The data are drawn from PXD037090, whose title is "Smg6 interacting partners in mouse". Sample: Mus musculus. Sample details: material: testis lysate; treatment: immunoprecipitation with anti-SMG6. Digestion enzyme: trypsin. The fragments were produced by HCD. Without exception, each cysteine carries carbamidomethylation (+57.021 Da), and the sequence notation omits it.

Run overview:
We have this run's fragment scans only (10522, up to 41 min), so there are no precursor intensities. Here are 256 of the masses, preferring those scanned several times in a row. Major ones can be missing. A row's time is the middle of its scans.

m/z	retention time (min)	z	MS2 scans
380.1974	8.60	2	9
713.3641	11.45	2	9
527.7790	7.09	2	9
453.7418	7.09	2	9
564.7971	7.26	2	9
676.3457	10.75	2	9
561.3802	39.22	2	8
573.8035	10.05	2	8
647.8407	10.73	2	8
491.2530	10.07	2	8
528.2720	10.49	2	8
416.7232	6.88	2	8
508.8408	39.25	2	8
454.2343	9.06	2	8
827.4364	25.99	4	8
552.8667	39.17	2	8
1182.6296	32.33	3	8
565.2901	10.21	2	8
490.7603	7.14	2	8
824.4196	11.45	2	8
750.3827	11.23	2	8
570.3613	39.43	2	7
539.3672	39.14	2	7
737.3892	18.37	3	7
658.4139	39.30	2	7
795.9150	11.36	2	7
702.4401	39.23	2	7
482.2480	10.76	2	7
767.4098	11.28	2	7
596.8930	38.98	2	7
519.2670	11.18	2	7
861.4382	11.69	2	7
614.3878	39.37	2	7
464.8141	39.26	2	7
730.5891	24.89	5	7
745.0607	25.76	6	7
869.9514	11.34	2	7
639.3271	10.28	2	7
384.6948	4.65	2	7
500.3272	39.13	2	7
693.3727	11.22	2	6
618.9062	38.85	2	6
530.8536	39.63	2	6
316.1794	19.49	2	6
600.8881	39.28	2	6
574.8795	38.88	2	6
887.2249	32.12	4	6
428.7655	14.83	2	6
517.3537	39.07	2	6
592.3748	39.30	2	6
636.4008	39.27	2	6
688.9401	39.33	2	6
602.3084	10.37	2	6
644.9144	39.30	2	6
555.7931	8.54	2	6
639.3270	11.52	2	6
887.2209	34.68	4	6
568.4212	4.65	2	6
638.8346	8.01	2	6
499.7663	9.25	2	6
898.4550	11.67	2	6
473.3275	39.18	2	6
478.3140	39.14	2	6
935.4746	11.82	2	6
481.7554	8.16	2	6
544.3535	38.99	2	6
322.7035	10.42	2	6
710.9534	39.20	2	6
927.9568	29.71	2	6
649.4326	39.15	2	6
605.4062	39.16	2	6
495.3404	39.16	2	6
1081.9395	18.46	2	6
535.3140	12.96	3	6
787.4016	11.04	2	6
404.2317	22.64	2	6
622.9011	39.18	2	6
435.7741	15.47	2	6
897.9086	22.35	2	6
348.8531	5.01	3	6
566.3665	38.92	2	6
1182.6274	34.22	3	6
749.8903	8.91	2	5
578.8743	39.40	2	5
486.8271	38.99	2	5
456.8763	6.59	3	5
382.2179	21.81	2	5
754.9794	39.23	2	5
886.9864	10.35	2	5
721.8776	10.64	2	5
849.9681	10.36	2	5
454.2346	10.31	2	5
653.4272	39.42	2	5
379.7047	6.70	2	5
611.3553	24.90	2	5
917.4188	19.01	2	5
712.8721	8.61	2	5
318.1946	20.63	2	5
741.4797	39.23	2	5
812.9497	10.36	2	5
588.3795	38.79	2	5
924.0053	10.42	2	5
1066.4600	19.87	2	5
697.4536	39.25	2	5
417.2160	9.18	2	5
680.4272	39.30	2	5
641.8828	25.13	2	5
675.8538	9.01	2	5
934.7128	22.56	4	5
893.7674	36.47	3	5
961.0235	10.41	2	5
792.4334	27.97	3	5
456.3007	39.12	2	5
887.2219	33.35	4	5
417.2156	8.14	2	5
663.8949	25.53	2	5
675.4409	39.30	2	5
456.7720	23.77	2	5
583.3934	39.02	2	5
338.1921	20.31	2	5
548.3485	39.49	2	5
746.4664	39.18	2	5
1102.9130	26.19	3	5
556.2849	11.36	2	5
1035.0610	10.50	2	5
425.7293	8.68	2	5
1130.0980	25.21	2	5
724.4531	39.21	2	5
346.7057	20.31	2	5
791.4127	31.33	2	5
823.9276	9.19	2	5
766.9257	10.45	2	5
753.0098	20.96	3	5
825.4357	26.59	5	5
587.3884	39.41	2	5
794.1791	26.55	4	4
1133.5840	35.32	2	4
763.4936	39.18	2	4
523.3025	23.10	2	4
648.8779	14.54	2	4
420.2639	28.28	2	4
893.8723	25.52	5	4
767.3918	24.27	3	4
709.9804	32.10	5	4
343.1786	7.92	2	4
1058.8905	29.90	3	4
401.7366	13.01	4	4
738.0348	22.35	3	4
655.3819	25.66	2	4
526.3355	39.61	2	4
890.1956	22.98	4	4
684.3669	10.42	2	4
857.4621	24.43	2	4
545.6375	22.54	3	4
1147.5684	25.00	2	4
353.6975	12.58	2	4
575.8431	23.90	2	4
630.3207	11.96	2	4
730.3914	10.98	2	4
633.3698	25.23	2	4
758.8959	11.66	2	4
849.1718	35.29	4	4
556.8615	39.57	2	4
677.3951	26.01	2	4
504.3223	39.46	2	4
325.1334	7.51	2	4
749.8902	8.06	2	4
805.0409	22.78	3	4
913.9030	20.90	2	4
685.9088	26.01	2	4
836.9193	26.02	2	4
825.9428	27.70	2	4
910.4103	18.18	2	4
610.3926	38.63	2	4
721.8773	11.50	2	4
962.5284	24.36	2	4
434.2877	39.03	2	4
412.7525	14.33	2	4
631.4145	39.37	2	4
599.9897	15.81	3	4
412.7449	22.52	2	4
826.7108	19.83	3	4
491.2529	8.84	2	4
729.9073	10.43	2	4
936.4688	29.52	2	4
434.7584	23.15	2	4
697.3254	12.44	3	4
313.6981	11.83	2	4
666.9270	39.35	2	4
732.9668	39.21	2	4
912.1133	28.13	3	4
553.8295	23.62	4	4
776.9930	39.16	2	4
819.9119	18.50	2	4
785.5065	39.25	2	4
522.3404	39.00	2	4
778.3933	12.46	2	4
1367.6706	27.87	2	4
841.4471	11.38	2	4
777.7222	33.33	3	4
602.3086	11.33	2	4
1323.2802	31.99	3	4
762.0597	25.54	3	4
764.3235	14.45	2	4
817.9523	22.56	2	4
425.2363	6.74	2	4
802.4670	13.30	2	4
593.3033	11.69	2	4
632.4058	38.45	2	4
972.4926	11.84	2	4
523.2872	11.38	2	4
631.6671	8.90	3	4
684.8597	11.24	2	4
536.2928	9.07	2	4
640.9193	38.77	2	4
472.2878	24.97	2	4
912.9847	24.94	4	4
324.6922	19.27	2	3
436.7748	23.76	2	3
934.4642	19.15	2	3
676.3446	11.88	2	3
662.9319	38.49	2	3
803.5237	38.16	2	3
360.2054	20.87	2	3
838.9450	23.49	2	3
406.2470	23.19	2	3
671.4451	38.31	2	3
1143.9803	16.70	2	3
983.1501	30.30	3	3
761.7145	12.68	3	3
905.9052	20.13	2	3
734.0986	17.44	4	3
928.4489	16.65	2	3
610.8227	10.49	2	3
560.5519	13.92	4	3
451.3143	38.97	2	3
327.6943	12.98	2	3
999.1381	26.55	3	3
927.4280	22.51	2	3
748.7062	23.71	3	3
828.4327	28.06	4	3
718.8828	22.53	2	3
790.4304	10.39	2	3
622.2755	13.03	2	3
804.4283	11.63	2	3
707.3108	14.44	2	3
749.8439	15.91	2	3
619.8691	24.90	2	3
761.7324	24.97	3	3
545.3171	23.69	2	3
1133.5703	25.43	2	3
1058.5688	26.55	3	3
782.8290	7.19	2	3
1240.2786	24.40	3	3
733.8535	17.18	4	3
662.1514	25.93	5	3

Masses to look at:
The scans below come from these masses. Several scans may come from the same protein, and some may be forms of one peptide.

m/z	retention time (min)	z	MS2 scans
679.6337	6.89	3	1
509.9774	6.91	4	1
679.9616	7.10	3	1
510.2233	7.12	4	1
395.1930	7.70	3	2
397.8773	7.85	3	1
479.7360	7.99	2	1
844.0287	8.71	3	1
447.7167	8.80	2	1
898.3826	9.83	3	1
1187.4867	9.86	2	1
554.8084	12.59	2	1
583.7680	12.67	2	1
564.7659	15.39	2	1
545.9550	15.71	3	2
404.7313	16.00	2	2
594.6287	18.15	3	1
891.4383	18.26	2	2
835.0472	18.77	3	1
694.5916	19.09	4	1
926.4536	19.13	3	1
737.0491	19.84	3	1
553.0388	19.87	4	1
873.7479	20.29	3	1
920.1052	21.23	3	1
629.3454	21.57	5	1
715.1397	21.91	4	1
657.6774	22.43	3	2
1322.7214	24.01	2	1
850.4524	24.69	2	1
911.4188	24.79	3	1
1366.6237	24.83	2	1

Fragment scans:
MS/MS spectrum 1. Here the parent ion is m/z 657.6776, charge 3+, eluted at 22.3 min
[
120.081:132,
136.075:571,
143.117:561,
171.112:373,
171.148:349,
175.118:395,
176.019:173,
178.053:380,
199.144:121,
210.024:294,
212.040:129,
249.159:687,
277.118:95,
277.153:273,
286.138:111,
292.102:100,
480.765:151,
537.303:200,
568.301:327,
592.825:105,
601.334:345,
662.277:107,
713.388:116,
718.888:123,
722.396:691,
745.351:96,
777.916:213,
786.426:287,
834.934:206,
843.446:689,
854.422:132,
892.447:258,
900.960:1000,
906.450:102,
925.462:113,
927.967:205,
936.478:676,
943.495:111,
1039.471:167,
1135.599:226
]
Proposed peptide: VADNQELQLSNLLSRDR [almost certain]
Peak labels: 175.118 = y1 | 480.765 = y8++ | 537.303 = y9++ | 601.334 = y10++ | 722.396 = y12++ | 786.426 = y13++ | 843.446 = y14++ | 900.960 = y15++ | 936.478 = y16++ | 171.112 = b2 | 286.138 = b3 | 943.495 = y8-NH3 | 592.825 = y10-NH3++ | 713.388 = y12-H2O++ | 777.916 = y13-NH3++ | 834.934 = y14-NH3++ | 892.447 = y15-NH3++ | 927.967 = y16-NH3++ | 143.117 = a2

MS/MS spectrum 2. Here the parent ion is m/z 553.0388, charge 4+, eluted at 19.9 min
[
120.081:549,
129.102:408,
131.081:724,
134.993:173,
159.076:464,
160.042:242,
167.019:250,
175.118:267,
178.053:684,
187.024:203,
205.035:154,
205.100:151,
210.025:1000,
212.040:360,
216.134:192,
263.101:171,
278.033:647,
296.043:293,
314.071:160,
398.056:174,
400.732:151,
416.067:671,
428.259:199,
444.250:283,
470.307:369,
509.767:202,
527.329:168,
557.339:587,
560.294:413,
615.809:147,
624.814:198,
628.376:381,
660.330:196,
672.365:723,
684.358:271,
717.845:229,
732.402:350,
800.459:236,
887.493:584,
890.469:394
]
Proposed peptide: SALRVTFDAETMSKDSPVVR [almost certain]
Peak labels: 175.118 = y1 | 470.307 = y4 | 557.339 = y5 | 672.365 = y6 | 800.459 = y7 | 400.732 = y7++ | 887.493 = y8 | 444.250 = y8++ | 509.767 = y9++ | 560.294 = y10++ | 624.814 = y11++ | 660.330 = y12++ | 717.845 = y13++ | 684.358 = y18+++ | 159.076 = b2 | 428.259 = b4 | 527.329 = b5 | 628.376 = b6 | 890.469 = b8 | 615.809 = y11-H2O++ | 131.081 = a2 | 216.134 = int. SK | 263.101 = int. FD | 120.081 = imm(F)

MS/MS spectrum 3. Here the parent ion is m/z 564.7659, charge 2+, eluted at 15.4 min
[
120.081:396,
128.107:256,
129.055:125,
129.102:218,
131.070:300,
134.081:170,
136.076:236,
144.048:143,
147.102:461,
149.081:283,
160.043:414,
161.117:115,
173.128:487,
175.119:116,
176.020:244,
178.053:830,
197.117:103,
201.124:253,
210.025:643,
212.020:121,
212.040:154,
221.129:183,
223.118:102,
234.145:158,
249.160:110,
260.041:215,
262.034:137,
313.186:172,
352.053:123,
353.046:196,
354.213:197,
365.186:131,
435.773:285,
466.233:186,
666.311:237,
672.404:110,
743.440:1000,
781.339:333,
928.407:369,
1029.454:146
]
Proposed peptide: VTFDAETMSK [almost certain]
Peak labels: 234.145 = y2 | 365.186 = y3 | 466.233 = y4 | 666.311 = y6 | 781.339 = y7 | 928.407 = y8 | 1029.454 = y9 | 201.124 = b2 | 129.102 = y1-H2O | 173.128 = a2 | 120.081 = imm(F)

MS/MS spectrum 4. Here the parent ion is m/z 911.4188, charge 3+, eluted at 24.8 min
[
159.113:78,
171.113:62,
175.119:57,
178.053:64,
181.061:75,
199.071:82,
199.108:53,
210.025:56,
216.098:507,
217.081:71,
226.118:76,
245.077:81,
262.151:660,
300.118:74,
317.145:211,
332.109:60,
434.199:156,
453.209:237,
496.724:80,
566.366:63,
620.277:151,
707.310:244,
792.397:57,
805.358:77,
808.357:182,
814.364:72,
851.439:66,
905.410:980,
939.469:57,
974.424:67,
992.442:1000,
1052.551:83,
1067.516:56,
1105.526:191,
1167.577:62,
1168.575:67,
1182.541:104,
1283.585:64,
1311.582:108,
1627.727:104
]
Proposed peptide: SQTPQLHFLDTDDEISPTSWGDSR [almost certain]
Peak labels: 175.119 = y1 | 262.151 = y2 | 434.199 = y4 | 620.277 = y5 | 707.310 = y6 | 808.357 = y7 | 905.410 = y8 | 453.209 = y8++ | 992.442 = y9 | 496.724 = y9++ | 1105.526 = y10 | 216.098 = b2 | 317.145 = b3 | 792.397 = b7 | 939.469 = b8 | 1052.551 = b9 | 1167.577 = b10 | 1627.727 = b14 | 814.364 = b14++ | 974.424 = y9-H2O | 199.071 = b2-NH3 | 300.118 = b3-NH3 | 805.358 = b14-H2O++ | 171.113 = int. TP-CO | 199.108 = int. TP | 217.081 = int. DT | 226.118 = int. PQ | 245.077 = int. DE | 332.109 = int. DTD | 1168.575 = b10 M+1

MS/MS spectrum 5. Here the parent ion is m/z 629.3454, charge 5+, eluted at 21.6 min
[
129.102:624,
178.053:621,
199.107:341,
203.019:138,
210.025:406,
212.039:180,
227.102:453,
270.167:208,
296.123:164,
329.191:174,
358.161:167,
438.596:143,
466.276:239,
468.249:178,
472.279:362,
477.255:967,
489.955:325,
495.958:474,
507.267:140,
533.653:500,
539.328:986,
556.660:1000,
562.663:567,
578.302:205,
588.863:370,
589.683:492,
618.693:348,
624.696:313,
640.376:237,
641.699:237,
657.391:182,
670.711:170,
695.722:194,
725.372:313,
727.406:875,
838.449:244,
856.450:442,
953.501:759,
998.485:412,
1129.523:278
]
Proposed peptide: unassigned

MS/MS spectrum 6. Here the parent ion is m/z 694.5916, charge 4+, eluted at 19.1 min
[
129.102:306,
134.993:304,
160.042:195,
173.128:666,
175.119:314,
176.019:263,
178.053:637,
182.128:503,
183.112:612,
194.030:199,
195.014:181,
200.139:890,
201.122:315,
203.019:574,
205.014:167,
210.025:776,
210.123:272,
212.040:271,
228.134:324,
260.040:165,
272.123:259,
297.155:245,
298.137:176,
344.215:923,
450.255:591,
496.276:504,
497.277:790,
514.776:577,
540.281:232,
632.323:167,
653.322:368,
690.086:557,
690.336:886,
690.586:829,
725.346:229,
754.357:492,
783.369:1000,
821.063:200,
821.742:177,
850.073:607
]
Proposed peptide: QVSLSSTDSLDEDRVDEPDVLGSRR [highly likely]
Peak labels: 175.119 = y1 | 344.215 = y6++ | 450.255 = y8++ | 514.776 = y9++ | 653.322 = y17+++ | 725.346 = y19+++ | 754.357 = y20+++ | 783.369 = y21+++ | 821.063 = y22+++ | 850.073 = y23+++ | 228.134 = b2 | 210.123 = b2-H2O | 297.155 = b3-H2O | 298.137 = b3-NH3 | 200.139 = a2 | 690.086 = precursor-H2O++++ | 690.336 = precursor-NH3++++ | 173.128 = int. SL-CO | 183.112 = int. SL-H2O | 201.122 = int. SL | 690.586 = precursor-NH3++++ M+1

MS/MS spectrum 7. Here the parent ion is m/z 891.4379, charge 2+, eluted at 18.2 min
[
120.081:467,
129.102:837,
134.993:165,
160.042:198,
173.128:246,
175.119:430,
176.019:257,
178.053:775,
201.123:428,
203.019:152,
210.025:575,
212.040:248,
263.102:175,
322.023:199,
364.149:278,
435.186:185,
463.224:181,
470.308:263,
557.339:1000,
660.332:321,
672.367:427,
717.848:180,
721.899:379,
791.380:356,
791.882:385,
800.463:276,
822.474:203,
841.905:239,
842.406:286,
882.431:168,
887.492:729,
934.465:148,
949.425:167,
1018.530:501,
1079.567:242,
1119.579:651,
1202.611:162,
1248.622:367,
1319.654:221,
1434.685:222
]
Compared with scan 2, this peptide measures about 427.26 Da lighter. Recurring here: scan 2's y1, y4, y5, y6, y7, y8, y12++ and y13++.
Proposed peptide: VTFDAETMSKDSPVVR [almost certain]
Peak labels: 175.119 = y1 | 470.308 = y4 | 557.339 = y5 | 672.367 = y6 | 800.463 = y7 | 887.492 = y8 | 1018.530 = y9 | 1119.579 = y10 | 1248.622 = y11 | 1319.654 = y12 | 660.332 = y12++ | 1434.685 = y13 | 717.848 = y13++ | 791.380 = y14++ | 841.905 = y15++ | 201.123 = b2 | 173.128 = a2 | 882.431 = precursor-H2O++ | 263.102 = int. FD | 364.149 = int. TFD | 435.186 = int. TFDA | 120.081 = imm(F) | 791.882 = y14++ M+1 | 842.406 = y15++ M+1

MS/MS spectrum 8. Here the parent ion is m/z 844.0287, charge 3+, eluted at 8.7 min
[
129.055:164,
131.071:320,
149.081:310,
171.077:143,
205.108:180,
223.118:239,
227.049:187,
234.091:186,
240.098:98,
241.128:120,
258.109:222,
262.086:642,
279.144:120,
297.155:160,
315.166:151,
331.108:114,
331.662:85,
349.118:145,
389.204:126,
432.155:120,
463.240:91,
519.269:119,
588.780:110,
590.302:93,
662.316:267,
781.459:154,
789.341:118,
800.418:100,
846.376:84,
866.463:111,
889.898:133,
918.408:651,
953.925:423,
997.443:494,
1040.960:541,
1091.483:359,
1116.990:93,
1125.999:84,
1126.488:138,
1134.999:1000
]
Proposed peptide: TCSTSSAGSNNSAEGAGLTDNGCRR [highly likely]
Peak labels: 662.316 = y5 | 331.662 = y5++ | 588.780 = y11++ | 846.376 = y16++ | 889.898 = y17++ | 918.408 = y18++ | 953.925 = y19++ | 997.443 = y20++ | 1040.960 = y21++ | 1091.483 = y22++ | 1134.999 = y23++ | 262.086 = b2 | 349.118 = b3 | 1125.999 = y23-H2O++ | 1126.488 = y23-NH3++ | 331.108 = b3-H2O | 432.155 = b4-H2O | 234.091 = a2 | 240.098 = int. AEG-H2O | 258.109 = int. AEG

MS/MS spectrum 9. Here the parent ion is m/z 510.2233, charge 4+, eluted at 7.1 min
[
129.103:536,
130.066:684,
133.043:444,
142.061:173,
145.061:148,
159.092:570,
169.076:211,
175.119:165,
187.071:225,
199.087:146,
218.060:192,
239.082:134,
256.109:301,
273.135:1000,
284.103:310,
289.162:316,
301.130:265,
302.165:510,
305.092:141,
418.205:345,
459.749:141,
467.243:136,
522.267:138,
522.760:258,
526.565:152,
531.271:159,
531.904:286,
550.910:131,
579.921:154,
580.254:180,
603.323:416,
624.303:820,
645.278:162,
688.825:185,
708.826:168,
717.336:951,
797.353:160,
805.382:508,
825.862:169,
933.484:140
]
Proposed peptide: NWSGCGEGEQKSN[Deamidated]GKENR [almost certain]
Peak labels: 175.119 = y1 | 289.162 = y2 | 418.205 = y3 | 603.323 = y5 | 302.165 = y5++ | 805.382 = y7 | 933.484 = y8 | 467.243 = y8++ | 531.271 = y9++ | 624.303 = y11++ | 688.825 = y12++ | 717.336 = y13++ | 797.353 = y14++ | 531.904 = y14+++ | 825.862 = y15++ | 550.910 = y15+++ | 579.921 = y16+++ | 301.130 = b2 | 522.267 = y9-H2O++ | 522.760 = y9-NH3++ | 708.826 = y13-NH3++ | 284.103 = b2-NH3 | 273.135 = a2 | 145.061 = int. SG | 187.071 = int. GE | 218.060 = int. GC | 305.092 = int. SGC | 133.043 = imm(C(cam)) | 159.092 = imm(W) | 580.254 = y16+++ M+1

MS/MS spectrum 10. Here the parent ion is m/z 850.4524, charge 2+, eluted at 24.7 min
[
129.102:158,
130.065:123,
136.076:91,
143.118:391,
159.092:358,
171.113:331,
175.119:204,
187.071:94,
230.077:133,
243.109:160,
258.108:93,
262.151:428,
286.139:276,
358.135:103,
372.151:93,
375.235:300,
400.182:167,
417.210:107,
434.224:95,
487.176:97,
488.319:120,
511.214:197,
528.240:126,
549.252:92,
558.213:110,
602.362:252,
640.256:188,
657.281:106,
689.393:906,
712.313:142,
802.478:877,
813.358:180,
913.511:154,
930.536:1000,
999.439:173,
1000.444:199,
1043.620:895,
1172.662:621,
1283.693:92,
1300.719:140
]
Relative to scan 1, this peptide measures about 271.12 Da lighter. Shared peaks include that scan's b2, b3 and y1.
Proposed peptide: VADNQELQLSNLLSR [almost certain]
Peak labels: 175.119 = y1 | 262.151 = y2 | 375.235 = y3 | 488.319 = y4 | 602.362 = y5 | 689.393 = y6 | 802.478 = y7 | 930.536 = y8 | 1043.620 = y9 | 1172.662 = y10 | 1300.719 = y11 | 171.113 = b2 | 286.139 = b3 | 400.182 = b4 | 528.240 = b5 | 657.281 = b6 | 913.511 = y8-NH3 | 1283.693 = y11-NH3 | 511.214 = b5-NH3 | 640.256 = b6-NH3 | 143.118 = a2 | 187.071 = int. AD | 230.077 = int. DN | 243.109 = int. NQ | 258.108 = int. QE | 358.135 = int. DNQ | 372.151 = int. NQE | 487.176 = int. DNQE
Likely interfering peptide: AVDAETAEKAFKQYANDNGVDGVWTYDDATK (4+, m/z 848.89): 434.224 = y4 | 549.252 = y5 | 712.313 = y6 | 813.358 = y7 | 999.439 = y8

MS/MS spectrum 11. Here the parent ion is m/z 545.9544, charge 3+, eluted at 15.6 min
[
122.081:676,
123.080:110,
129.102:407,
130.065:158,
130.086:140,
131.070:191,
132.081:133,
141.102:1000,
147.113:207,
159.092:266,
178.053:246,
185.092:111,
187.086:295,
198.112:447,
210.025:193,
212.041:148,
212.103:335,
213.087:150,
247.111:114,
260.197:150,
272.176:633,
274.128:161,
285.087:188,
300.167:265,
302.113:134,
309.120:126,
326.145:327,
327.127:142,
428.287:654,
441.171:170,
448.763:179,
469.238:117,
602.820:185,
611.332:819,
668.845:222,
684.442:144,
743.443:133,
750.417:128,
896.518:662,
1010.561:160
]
Proposed peptide: LWDPNNPDQKPALK [almost certain]
Peak labels: 147.113 = y1 | 260.197 = y2 | 428.287 = y4 | 684.442 = y6 | 896.518 = y8 | 448.763 = y8++ | 1010.561 = y9 | 611.332 = y11++ | 668.845 = y12++ | 300.167 = b2 | 129.102 = y1-H2O | 130.086 = y1-NH3 | 602.820 = y11-NH3++ | 272.176 = a2 | 185.092 = int. DP-CO | 212.103 = int. PN | 213.087 = int. DP | 302.113 = int. WD | 326.145 = int. PNN | 327.127 = int. DPN | 441.171 = int. DPNN | 469.238 = int. PDQK | 159.092 = imm(W)

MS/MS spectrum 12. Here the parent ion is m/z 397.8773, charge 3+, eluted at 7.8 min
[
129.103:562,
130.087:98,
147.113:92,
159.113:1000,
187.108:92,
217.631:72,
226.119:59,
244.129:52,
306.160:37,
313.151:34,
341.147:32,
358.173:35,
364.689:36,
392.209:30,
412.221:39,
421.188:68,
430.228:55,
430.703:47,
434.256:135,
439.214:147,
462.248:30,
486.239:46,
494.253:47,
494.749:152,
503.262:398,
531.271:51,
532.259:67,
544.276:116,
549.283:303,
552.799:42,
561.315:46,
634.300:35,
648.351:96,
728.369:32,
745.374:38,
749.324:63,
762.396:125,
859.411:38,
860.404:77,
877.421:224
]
Proposed peptide: SVKDNVDRMK [almost certain]
Peak labels: 147.113 = y1 | 434.256 = y3 | 217.631 = y3++ | 549.283 = y4 | 648.351 = y5 | 762.396 = y6 | 877.421 = y7 | 439.214 = y7++ | 503.262 = y8++ | 552.799 = y9++ | 187.108 = b2 | 430.228 = b4 | 544.276 = b5 | 129.103 = y1-H2O | 130.087 = y1-NH3 | 531.271 = y4-H2O | 532.259 = y4-NH3 | 745.374 = y6-NH3 | 859.411 = y7-H2O | 430.703 = y7-NH3++ | 494.253 = y8-H2O++ | 494.749 = y8-NH3++ | 412.221 = b4-H2O | 159.113 = a2 | 244.129 = int. KD | 358.173 = int. KDN

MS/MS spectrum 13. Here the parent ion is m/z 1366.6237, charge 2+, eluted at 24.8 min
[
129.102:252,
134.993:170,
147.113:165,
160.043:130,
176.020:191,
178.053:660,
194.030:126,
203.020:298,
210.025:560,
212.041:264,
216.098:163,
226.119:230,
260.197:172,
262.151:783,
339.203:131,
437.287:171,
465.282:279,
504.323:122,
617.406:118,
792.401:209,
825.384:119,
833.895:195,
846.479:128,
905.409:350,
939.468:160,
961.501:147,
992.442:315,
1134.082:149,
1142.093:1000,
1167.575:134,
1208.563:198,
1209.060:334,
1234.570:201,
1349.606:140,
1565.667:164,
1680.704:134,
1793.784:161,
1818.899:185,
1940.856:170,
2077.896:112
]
Same neutral mass as scan 4, in a different charge state and at about the same time. Shared peaks include scan 4's b2, b7, b8, b10, y2, y8 and y9.
Proposed peptide: SQTPQLHFLDTDDEISPTSWGDSR [almost certain]
Peak labels: 262.151 = y2 | 905.409 = y8 | 992.442 = y9 | 1234.570 = y11 | 1349.606 = y12 | 1565.667 = y14 | 1680.704 = y15 | 1793.784 = y16 | 1940.856 = y17 | 2077.896 = y18 | 1208.563 = y21++ | 216.098 = b2 | 792.401 = b7 | 939.468 = b8 | 1167.575 = b10 | 339.203 = int. PQL | 1209.060 = y21++ M+1

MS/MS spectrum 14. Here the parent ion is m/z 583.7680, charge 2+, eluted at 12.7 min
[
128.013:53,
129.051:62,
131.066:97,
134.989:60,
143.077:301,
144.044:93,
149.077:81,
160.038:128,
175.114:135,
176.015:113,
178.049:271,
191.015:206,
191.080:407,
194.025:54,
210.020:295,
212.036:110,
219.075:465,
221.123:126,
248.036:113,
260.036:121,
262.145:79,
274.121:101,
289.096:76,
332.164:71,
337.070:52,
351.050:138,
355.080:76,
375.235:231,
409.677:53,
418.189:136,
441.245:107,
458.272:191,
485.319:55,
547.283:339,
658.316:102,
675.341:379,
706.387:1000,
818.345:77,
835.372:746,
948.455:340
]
Proposed peptide: SMICQGDISR [almost certain]
Peak labels: 375.235 = y3 | 547.283 = y5 | 675.341 = y6 | 835.372 = y7 | 418.189 = y7++ | 948.455 = y8 | 332.164 = b3 | 658.316 = y6-NH3 | 818.345 = y7-NH3 | 409.677 = y7-NH3++

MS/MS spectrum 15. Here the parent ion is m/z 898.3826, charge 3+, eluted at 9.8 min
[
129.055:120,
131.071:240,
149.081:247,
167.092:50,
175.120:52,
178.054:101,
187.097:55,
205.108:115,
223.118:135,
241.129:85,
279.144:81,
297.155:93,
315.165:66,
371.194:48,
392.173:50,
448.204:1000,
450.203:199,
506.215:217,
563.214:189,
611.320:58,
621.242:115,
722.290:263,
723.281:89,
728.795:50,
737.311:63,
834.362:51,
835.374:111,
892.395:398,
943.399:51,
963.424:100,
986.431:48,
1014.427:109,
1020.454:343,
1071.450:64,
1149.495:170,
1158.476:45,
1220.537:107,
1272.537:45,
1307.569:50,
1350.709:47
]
Proposed peptide: YRTCSTSSAGSNNSAEGAGLTDNGCR [almost certain]
Peak labels: 175.120 = y1 | 392.173 = y3 | 506.215 = y4 | 621.242 = y5 | 722.290 = y6 | 835.374 = y7 | 892.395 = y8 | 963.424 = y9 | 1020.454 = y10 | 1149.495 = y11 | 1220.537 = y12 | 1307.569 = y13 | 943.399 = b8 | 1014.427 = b9 | 1071.450 = b10 | 1158.476 = b11 | 1272.537 = b12 | 737.311 = b14++ | 986.431 = b20++ | 728.795 = b14-NH3++

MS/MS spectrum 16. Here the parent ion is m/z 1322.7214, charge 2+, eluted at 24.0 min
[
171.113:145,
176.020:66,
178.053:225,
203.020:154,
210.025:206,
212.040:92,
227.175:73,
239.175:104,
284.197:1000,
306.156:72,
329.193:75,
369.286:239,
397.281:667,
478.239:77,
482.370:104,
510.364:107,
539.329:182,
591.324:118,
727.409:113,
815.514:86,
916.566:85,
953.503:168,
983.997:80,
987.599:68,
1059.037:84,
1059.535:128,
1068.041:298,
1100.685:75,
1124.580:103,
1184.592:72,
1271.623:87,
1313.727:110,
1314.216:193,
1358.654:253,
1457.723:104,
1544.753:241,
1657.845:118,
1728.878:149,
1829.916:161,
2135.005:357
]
Proposed peptide: GILILPAHTALSVSSSGSPESTPLGPR [almost certain]
Peak labels: 329.193 = y3 | 539.329 = y5 | 727.409 = y7 | 953.503 = y9 | 1184.592 = y12 | 1271.623 = y13 | 1358.654 = y14 | 1457.723 = y15 | 1544.753 = y16 | 1657.845 = y17 | 1728.878 = y18 | 1829.916 = y19 | 983.997 = y20++ | 1068.041 = y22++ | 1124.580 = y23++ | 171.113 = b2 | 284.197 = b3 | 397.281 = b4 | 510.364 = b5 | 815.514 = b8 | 916.566 = b9 | 987.599 = b10 | 1100.685 = b11 | 1059.037 = y22-H2O++ | 1059.535 = y22-NH3++ | 369.286 = a4 | 482.370 = a5 | 1314.216 = precursor-NH3++ | 227.175 = int. IL | 306.156 = int. PAH | 478.239 = int. PAHTA | 591.324 = int. PAHTAL

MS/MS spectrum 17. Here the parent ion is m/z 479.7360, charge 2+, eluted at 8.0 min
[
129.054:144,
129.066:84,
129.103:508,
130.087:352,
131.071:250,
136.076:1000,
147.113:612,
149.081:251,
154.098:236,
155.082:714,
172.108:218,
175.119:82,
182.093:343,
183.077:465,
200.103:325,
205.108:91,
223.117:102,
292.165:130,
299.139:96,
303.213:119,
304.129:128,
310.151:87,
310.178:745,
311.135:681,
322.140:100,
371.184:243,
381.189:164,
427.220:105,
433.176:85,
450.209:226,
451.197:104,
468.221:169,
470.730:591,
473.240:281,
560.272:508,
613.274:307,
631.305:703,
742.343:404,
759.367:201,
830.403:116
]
Proposed peptide: QAQASYYK [almost certain]
Peak labels: 147.113 = y1 | 310.178 = y2 | 473.240 = y3 | 560.272 = y4 | 631.305 = y5 | 759.367 = y6 | 830.403 = y7 | 200.103 = b2 | 129.103 = y1-H2O | 130.087 = y1-NH3 | 292.165 = y2-H2O | 742.343 = y6-NH3 | 371.184 = y6-H2O++ | 182.093 = b2-H2O | 183.077 = b2-NH3 | 310.151 = b3-H2O | 311.135 = b3-NH3 | 381.189 = b4-H2O | 468.221 = b5-H2O | 172.108 = a2 | 470.730 = precursor-H2O++ | 304.129 = int. ASY-H2O | 322.140 = int. ASY | 136.076 = imm(Y)

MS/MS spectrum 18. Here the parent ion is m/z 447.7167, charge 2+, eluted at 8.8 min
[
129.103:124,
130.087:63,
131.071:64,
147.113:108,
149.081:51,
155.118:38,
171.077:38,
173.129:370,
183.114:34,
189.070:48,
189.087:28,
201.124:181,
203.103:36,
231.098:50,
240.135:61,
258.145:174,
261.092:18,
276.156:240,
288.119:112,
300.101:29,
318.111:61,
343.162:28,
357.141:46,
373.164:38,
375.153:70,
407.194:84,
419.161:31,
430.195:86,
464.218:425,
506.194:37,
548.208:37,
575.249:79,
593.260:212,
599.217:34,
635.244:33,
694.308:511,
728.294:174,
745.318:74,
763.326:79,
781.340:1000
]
Proposed peptide: ISTEGMEK [almost certain]
Peak labels: 147.113 = y1 | 276.156 = y2 | 407.194 = y3 | 464.218 = y4 | 593.260 = y5 | 694.308 = y6 | 781.340 = y7 | 201.124 = b2 | 129.103 = y1-H2O | 130.087 = y1-NH3 | 258.145 = y2-H2O | 575.249 = y5-H2O | 763.326 = y7-H2O | 183.114 = b2-H2O | 173.129 = a2 | 171.077 = int. ST-H2O | 189.070 = int. GM | 189.087 = int. ST | 203.103 = int. TE-CO | 231.098 = int. TE | 261.092 = int. ME | 288.119 = int. TEG | 300.101 = int. EGM-H2O | 318.111 = int. EGM | 375.153 = int. STEG | 419.161 = int. TEGM

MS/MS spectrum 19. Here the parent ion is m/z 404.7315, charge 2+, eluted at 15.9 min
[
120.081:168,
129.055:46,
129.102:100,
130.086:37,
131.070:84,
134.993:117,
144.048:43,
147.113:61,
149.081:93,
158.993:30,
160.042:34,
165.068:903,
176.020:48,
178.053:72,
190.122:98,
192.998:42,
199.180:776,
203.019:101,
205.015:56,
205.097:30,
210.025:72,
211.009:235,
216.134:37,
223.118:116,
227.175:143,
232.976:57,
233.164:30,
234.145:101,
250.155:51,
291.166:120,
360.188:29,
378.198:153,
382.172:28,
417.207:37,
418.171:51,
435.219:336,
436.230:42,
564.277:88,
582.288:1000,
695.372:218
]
Proposed peptide: LLFGSGSK [almost certain]
Peak labels: 147.113 = y1 | 234.145 = y2 | 291.166 = y3 | 378.198 = y4 | 435.219 = y5 | 582.288 = y6 | 695.372 = y7 | 227.175 = b2 | 129.102 = y1-H2O | 130.086 = y1-NH3 | 216.134 = y2-H2O | 360.188 = y4-H2O | 417.207 = y5-H2O | 564.277 = y6-H2O | 199.180 = a2 | 205.097 = int. FG | 120.081 = imm(F)

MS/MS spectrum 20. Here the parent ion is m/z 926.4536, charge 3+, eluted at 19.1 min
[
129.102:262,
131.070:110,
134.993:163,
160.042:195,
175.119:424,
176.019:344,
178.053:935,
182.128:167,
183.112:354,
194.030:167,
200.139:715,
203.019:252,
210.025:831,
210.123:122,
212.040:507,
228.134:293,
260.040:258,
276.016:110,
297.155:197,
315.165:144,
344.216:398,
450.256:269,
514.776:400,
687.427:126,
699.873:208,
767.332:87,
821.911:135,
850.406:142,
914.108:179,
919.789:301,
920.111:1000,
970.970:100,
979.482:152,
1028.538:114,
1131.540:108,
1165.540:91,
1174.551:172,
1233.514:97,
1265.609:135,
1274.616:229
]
Proposed peptide: QVSLSSTDSLDEDRVDEPDVLGSRR at M+2 [highly likely]
Peak labels: 175.119 = y1 | 687.427 = y6 | 344.216 = y6++ | 450.256 = y8++ | 1028.538 = y9 | 514.776 = y9++ | 699.873 = y12++ | 821.911 = y14++ | 979.482 = y17++ | 1174.551 = y21++ | 1274.616 = y23++ | 228.134 = b2 | 315.165 = b3 | 970.970 = y17-NH3++ | 1165.540 = y21-H2O++ | 1265.609 = y23-H2O++ | 210.123 = b2-H2O | 297.155 = b3-H2O | 200.139 = a2 | 920.111 = precursor-NH3+++

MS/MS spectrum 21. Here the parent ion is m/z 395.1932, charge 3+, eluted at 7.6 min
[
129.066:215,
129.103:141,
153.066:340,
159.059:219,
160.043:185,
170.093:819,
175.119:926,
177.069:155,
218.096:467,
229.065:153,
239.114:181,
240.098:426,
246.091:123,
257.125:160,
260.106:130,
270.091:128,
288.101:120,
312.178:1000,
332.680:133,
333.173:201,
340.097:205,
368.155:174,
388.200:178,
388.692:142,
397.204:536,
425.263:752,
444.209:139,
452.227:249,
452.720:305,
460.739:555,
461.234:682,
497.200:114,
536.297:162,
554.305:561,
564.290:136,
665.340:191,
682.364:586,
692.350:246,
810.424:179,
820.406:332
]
Proposed peptide: NMQQQELHR [almost certain]
Peak labels: 175.119 = y1 | 312.178 = y2 | 425.263 = y3 | 554.305 = y4 | 682.364 = y5 | 810.424 = y6 | 246.091 = b2 | 536.297 = y4-H2O | 665.340 = y5-NH3 | 332.680 = y5-H2O++ | 333.173 = y5-NH3++ | 397.204 = y6-NH3++ | 460.739 = y7-H2O++ | 461.234 = y7-NH3++ | 229.065 = b2-NH3 | 218.096 = a2 | 257.125 = int. QQ | 260.106 = int. MQ

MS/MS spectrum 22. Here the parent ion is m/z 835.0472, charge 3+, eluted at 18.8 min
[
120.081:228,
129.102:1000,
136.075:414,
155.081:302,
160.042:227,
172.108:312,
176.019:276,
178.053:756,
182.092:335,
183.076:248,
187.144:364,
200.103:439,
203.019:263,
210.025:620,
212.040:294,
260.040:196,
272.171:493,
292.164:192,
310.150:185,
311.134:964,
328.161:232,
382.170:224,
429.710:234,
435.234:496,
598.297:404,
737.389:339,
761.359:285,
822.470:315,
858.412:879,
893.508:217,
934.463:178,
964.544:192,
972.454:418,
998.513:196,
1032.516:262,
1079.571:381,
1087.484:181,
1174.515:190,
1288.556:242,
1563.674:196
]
Proposed peptide: QAQASYYKFQNSDNPYYYPR [almost certain]
Peak labels: 272.171 = y2 | 435.234 = y3 | 598.297 = y4 | 761.359 = y5 | 858.412 = y6 | 429.710 = y6++ | 972.454 = y7 | 1087.484 = y8 | 1174.515 = y9 | 1288.556 = y10 | 1563.674 = y12 | 200.103 = b2 | 328.161 = b3 | 182.092 = b2-H2O | 183.076 = b2-NH3 | 310.150 = b3-H2O | 311.134 = b3-NH3 | 382.170 = b4-NH3 | 172.108 = a2 | 292.164 = int. YK | 120.081 = imm(F) | 136.075 = imm(Y)

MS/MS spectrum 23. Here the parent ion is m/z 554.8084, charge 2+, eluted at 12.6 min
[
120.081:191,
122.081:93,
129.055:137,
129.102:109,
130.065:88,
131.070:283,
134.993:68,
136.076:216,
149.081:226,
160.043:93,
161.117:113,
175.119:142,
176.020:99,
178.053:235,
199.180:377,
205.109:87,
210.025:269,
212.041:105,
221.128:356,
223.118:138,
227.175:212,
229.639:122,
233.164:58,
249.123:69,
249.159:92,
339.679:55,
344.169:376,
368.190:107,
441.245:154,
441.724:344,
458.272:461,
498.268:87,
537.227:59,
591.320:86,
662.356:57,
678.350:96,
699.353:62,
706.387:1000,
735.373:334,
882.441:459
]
Against scan 19, the neutral mass is about 300.15 Da heavier. Recurring here: that scan's b2. Shifted by that mass: that scan's y3 to 591.320 (y6 here), y4 to 678.350 (y7 here), y5 to 735.373 (y8 here), y6 to 882.441 (y9 here).
Proposed peptide: LLFGSGSKGSR [almost certain]
Peak labels: 175.119 = y1 | 591.320 = y6 | 678.350 = y7 | 339.679 = y7++ | 735.373 = y8 | 368.190 = y8++ | 882.441 = y9 | 441.724 = y9++ | 498.268 = y10++ | 227.175 = b2 | 662.356 = b7 | 199.180 = a2 | 120.081 = imm(F)

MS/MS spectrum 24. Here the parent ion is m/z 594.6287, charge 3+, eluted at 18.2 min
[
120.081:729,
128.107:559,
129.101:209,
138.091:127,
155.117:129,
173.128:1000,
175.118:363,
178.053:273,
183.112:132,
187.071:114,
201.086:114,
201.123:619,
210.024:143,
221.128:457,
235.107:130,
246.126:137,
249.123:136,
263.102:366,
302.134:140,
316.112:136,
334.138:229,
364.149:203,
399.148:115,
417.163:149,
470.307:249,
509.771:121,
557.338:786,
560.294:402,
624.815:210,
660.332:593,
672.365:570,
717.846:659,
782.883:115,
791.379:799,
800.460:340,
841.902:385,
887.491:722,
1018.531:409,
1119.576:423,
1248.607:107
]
Same neutral mass as scan 7, in a different charge state and at about the same time. Shared peaks include that scan's y7, y8, y9, y10, y12++, y13++, y14++ and y15++.
Proposed peptide: VTFDAETMSKDSPVVR [almost certain]
Peak labels: 175.118 = y1 | 470.307 = y4 | 557.338 = y5 | 672.365 = y6 | 800.460 = y7 | 887.491 = y8 | 1018.531 = y9 | 509.771 = y9++ | 1119.576 = y10 | 560.294 = y10++ | 624.815 = y11++ | 660.332 = y12++ | 717.846 = y13++ | 791.379 = y14++ | 841.902 = y15++ | 201.123 = b2 | 183.112 = b2-H2O | 173.128 = a2 | 187.071 = int. DA | 201.086 = int. AE | 221.128 = int. TF-CO | 235.107 = int. FD-CO | 249.123 = int. TF | 263.102 = int. FD | 302.134 = int. AET | 316.112 = int. DAE | 334.138 = int. FDA | 364.149 = int. TFD | 417.163 = int. DAET | 120.081 = imm(F)

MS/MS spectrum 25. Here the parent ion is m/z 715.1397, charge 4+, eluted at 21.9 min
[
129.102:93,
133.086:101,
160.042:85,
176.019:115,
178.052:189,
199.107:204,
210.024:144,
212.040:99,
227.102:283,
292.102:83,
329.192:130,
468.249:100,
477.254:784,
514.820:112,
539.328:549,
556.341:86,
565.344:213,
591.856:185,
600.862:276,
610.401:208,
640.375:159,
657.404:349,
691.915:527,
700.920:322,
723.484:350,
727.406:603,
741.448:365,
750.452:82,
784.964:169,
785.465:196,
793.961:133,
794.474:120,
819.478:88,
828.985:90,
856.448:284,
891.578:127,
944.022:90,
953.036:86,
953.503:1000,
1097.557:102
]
Compared with scan 16, this peptide measures about 213.10 Da heavier. Recurring here: that scan's y3, y5, y7 and y9.
Proposed peptide: GRGILILPAHTALSVSSSGSPESTPLGPR [almost certain]
Peak labels: 329.192 = y3 | 539.328 = y5 | 640.375 = y6 | 727.406 = y7 | 856.448 = y8 | 953.503 = y9 | 477.254 = y9++ | 1097.557 = y11 | 610.401 = b6 | 723.484 = b7 | 891.578 = b9 | 514.820 = b10++ | 565.344 = b11++ | 600.862 = b12++ | 657.404 = b13++ | 700.920 = b14++ | 750.452 = b15++ | 953.036 = b20++ | 468.249 = y9-H2O++ | 556.341 = b11-H2O++ | 591.856 = b12-H2O++ | 691.915 = b14-H2O++ | 741.448 = b15-H2O++ | 784.964 = b16-H2O++ | 944.022 = b20-H2O++ | 199.107 = int. TP | 227.102 = int. PE | 785.465 = b16-H2O++ M+1

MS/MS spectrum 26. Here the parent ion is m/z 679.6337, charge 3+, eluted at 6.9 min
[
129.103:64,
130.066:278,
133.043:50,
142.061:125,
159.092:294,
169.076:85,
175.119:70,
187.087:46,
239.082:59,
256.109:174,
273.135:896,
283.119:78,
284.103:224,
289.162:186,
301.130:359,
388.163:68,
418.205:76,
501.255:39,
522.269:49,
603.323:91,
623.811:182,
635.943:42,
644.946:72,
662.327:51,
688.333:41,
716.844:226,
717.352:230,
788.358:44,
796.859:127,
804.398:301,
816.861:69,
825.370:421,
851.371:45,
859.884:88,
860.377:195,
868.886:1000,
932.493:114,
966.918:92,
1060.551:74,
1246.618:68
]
Relative to scan 9, this peptide measures about 0.98 Da lighter. The peaks in common include scan 9's b2, y1, y2, y3 and y5. Moved by the same mass, divided by the ion's charge: scan 9's y7 to 804.398, y8 to 932.493, y11++ to 623.811, y12++ to 688.333, y13++ to 716.844.
Proposed peptide: NWSGCGEGEQKSNGKENR [almost certain]
Peak labels: 175.119 = y1 | 289.162 = y2 | 418.205 = y3 | 603.323 = y5 | 804.398 = y7 | 932.493 = y8 | 1060.551 = y9 | 1246.618 = y11 | 623.811 = y11++ | 688.333 = y12++ | 716.844 = y13++ | 796.859 = y14++ | 825.370 = y15++ | 868.886 = y16++ | 301.130 = b2 | 388.163 = b3 | 522.269 = y9-NH3++ | 816.861 = y15-NH3++ | 859.884 = y16-H2O++ | 860.377 = y16-NH3++ | 283.119 = b2-H2O | 284.103 = b2-NH3 | 273.135 = a2 | 133.043 = imm(C(cam)) | 159.092 = imm(W) | 717.352 = y13++ M+1

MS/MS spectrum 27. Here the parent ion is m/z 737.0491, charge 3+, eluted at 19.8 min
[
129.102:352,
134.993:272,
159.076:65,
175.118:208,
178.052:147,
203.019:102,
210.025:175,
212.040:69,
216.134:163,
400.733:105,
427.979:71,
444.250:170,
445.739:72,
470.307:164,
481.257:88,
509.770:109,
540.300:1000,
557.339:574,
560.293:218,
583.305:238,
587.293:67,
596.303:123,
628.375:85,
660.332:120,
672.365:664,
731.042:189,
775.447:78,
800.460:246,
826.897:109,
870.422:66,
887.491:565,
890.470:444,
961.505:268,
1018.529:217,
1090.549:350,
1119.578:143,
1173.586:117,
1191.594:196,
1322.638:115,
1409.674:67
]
The same neutral mass as scan 2, at another charge and at about the same time. Shared peaks include that scan's y6, y7, y7++, y8, y8++, y9++, y10++ and y12++.
Proposed peptide: SALRVTFDAETMSKDSPVVR [almost certain]
Peak labels: 175.118 = y1 | 470.307 = y4 | 557.339 = y5 | 672.365 = y6 | 800.460 = y7 | 400.733 = y7++ | 887.491 = y8 | 444.250 = y8++ | 1018.529 = y9 | 509.770 = y9++ | 1119.578 = y10 | 560.293 = y10++ | 660.332 = y12++ | 159.076 = b2 | 628.375 = b6 | 775.447 = b7 | 890.470 = b8 | 445.739 = b8++ | 961.505 = b9 | 481.257 = b9++ | 1090.549 = b10 | 1191.594 = b11 | 596.303 = b11++ | 1322.638 = b12 | 1409.674 = b13 | 826.897 = b15++ | 870.422 = b16++ | 1173.586 = b11-H2O | 587.293 = b11-H2O++ | 731.042 = precursor-H2O+++ | 216.134 = int. SK

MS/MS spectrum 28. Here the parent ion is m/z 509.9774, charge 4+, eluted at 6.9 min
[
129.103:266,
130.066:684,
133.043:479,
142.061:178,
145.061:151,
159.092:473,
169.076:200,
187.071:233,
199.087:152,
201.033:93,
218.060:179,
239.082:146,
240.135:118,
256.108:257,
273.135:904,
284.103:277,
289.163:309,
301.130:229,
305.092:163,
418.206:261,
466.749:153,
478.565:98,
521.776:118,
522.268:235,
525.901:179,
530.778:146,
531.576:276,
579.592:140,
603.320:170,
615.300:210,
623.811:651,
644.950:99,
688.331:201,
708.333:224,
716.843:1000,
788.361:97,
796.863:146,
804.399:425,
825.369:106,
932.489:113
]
The same neutral mass as scan 26, in a different charge state and at about the same time. Recurring here: that scan's y5, y7, y8, y11++, y12++, y13++, y14++ and y15++.
Proposed peptide: NWSGCGEGEQKSNGKENR [almost certain]
Peak labels: 289.163 = y2 | 418.206 = y3 | 603.320 = y5 | 804.399 = y7 | 932.489 = y8 | 466.749 = y8++ | 530.778 = y9++ | 623.811 = y11++ | 688.331 = y12++ | 716.843 = y13++ | 796.863 = y14++ | 531.576 = y14+++ | 825.369 = y15++ | 579.592 = y16+++ | 301.130 = b2 | 521.776 = y9-H2O++ | 522.268 = y9-NH3++ | 615.300 = y11-NH3++ | 708.333 = y13-NH3++ | 284.103 = b2-NH3 | 273.135 = a2 | 145.061 = int. SG | 187.071 = int. GE | 218.060 = int. GC | 305.092 = int. SGC | 133.043 = imm(C(cam)) | 159.092 = imm(W)

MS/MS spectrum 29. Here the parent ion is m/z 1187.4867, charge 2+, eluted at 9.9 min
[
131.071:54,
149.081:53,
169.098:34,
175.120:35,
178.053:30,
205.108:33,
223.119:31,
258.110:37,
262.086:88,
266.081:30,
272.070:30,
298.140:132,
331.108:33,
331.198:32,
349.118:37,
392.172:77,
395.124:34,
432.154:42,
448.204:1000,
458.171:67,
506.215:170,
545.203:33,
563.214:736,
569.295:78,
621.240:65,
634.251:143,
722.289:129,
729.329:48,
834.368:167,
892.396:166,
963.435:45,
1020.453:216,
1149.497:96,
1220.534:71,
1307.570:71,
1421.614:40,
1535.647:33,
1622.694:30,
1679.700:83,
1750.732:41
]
Compared with scan 8, this peptide measures about 156.11 Da lighter. Shared peaks include scan 8's b2 and b3. Shifted by that mass: scan 8's y5 to 506.215 (y4 here).
Proposed peptide: TCSTSSAGSNNSAEGAGLTDNGCR [almost certain]
Peak labels: 175.120 = y1 | 392.172 = y3 | 506.215 = y4 | 621.240 = y5 | 722.289 = y6 | 892.396 = y8 | 963.435 = y9 | 1020.453 = y10 | 1149.497 = y11 | 1220.534 = y12 | 1307.570 = y13 | 1421.614 = y14 | 1535.647 = y15 | 1622.694 = y16 | 1679.700 = y17 | 1750.732 = y18 | 262.086 = b2 | 349.118 = b3 | 331.108 = b3-H2O | 432.154 = b4-H2O | 258.110 = int. AEG

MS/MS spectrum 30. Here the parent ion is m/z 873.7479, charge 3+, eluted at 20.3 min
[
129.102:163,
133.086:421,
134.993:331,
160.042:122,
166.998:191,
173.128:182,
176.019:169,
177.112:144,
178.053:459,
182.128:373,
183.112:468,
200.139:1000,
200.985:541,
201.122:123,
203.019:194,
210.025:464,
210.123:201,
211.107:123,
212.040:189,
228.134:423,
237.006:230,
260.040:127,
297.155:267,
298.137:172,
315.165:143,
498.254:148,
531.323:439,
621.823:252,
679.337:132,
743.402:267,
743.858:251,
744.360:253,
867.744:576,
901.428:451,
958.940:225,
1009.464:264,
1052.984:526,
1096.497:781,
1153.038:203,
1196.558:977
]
Proposed peptide: QVSLSSTDSLDEDRVDEPDVLGSR [almost certain]
Peak labels: 531.323 = y5 | 743.402 = y7 | 621.823 = y11++ | 679.337 = y12++ | 743.858 = y13++ | 901.428 = y16++ | 958.940 = y17++ | 1009.464 = y18++ | 1052.984 = y19++ | 1096.497 = y20++ | 1153.038 = y21++ | 1196.558 = y22++ | 228.134 = b2 | 315.165 = b3 | 210.123 = b2-H2O | 211.107 = b2-NH3 | 297.155 = b3-H2O | 298.137 = b3-NH3 | 498.254 = b5-NH3 | 200.139 = a2 | 867.744 = precursor-H2O+++ | 173.128 = int. SL-CO | 183.112 = int. SL-H2O | 201.122 = int. SL | 744.360 = y13++ M+1

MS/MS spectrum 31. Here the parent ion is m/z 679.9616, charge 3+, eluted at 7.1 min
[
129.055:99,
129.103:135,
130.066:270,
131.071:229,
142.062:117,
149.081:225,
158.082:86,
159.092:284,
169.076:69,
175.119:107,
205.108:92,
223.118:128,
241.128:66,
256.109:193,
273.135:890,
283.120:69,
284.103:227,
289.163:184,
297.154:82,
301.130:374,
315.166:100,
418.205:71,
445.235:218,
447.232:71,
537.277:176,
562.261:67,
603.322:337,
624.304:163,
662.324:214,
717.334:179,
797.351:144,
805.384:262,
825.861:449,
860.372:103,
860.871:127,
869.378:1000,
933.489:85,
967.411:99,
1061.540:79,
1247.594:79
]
The same neutral mass as scan 9, in a different charge state and at about the same time. Shared peaks include that scan's y2, y3, y5, y7, y11++, y13++, y14++ and y15++.
Proposed peptide: NWSGCGEGEQKSN[Deamidated]GKENR [almost certain]
Peak labels: 175.119 = y1 | 289.163 = y2 | 418.205 = y3 | 603.322 = y5 | 805.384 = y7 | 1061.540 = y9 | 1247.594 = y11 | 624.304 = y11++ | 717.334 = y13++ | 797.351 = y14++ | 825.861 = y15++ | 869.378 = y16++ | 301.130 = b2 | 860.372 = y16-H2O++ | 860.871 = y16-NH3++ | 283.120 = b2-H2O | 284.103 = b2-NH3 | 273.135 = a2 | 297.154 = int. GKE-H2O | 315.166 = int. GKE | 159.092 = imm(W)

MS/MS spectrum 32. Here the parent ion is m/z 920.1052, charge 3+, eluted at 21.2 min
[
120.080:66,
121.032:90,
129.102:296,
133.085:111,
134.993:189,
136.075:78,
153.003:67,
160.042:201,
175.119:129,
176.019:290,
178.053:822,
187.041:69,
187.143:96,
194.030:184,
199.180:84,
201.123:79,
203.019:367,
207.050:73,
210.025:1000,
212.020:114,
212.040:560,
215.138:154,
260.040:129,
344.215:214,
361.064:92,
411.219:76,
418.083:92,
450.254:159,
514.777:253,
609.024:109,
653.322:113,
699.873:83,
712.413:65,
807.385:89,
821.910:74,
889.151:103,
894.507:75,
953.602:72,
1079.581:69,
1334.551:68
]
Compared with scan 6, the neutral mass is about 17.04 Da lighter. Shared peaks include scan 6's y1, y6++, y8++ and y9++.
Proposed peptide: [Gln->pyro-Glu]-QVSLSSTDSLDEDRVDEPDVLGSRR [highly likely]
Peak labels: 175.119 = y1 | 344.215 = y6++ | 450.254 = y8++ | 514.777 = y9++ | 699.873 = y12++ | 821.910 = y14++ | 411.219 = b4

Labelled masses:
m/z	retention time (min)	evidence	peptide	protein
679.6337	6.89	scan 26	NWSGCGEGEQKSNGKENR	Smg6
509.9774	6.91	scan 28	NWSGCGEGEQKSNGKENR	Smg6
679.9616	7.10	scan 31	NWSGCGEGEQKSN[Deamidated]GKENR	Smg6
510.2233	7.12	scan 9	NWSGCGEGEQKSN[Deamidated]GKENR	Smg6
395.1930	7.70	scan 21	NMQQQELHR	Smg6
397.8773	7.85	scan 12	SVKDNVDRMK	Smg6
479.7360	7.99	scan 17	QAQASYYK	Smg6
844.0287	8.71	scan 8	TCSTSSAGSNNSAEGAGLTDNGCRR	Smg6
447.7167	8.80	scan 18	ISTEGMEK	Smg6
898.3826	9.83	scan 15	YRTCSTSSAGSNNSAEGAGLTDNGCR	Smg6
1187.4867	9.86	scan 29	TCSTSSAGSNNSAEGAGLTDNGCR	Smg6
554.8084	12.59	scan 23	LLFGSGSKGSR	Smg6
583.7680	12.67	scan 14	SMICQGDISR	Smg6
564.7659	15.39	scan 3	VTFDAETMSK	Smg6
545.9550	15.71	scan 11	LWDPNNPDQKPALK	Smg6
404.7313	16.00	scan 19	LLFGSGSK	Smg6
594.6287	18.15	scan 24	VTFDAETMSKDSPVVR	Smg6
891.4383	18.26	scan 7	VTFDAETMSKDSPVVR	Smg6
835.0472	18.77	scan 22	QAQASYYKFQNSDNPYYYPR	Smg6
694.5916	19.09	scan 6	QVSLSSTDSLDEDRVDEPDVLGSRR	Smg6
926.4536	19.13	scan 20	QVSLSSTDSLDEDRVDEPDVLGSRR at M+2	Smg6
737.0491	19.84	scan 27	SALRVTFDAETMSKDSPVVR	Smg6
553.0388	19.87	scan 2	SALRVTFDAETMSKDSPVVR	Smg6
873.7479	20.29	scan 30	QVSLSSTDSLDEDRVDEPDVLGSR	Smg6
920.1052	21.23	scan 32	[Gln->pyro-Glu]-QVSLSSTDSLDEDRVDEPDVLGSRR	Smg6
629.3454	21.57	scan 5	unlabelled	-
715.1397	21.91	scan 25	GRGILILPAHTALSVSSSGSPESTPLGPR	Smg6
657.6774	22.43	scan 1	VADNQELQLSNLLSRDR	Smg6
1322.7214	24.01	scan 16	GILILPAHTALSVSSSGSPESTPLGPR	Smg6
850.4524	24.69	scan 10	VADNQELQLSNLLSR	Smg6
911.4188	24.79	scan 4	SQTPQLHFLDTDDEISPTSWGDSR	Smg6
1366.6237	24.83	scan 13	SQTPQLHFLDTDDEISPTSWGDSR	Smg6

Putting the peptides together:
- Scans 1, 2, 3, 4, 6, 7, 8, 9, 10, 11, 12, 13, 14, 15, 16, 17, 18, 19, 20, 21, 22, 23, 24, 25, 26, 27, 28, 29, 30, 31 and 32: 23 peptides of Telomerase-binding protein EST1A (Smg6, P61406). These scans cover residues 253-279, 294-318, 329-376, 404-443, 454-511, 574-582, 586-610 and 727-736 of its 1418 residues.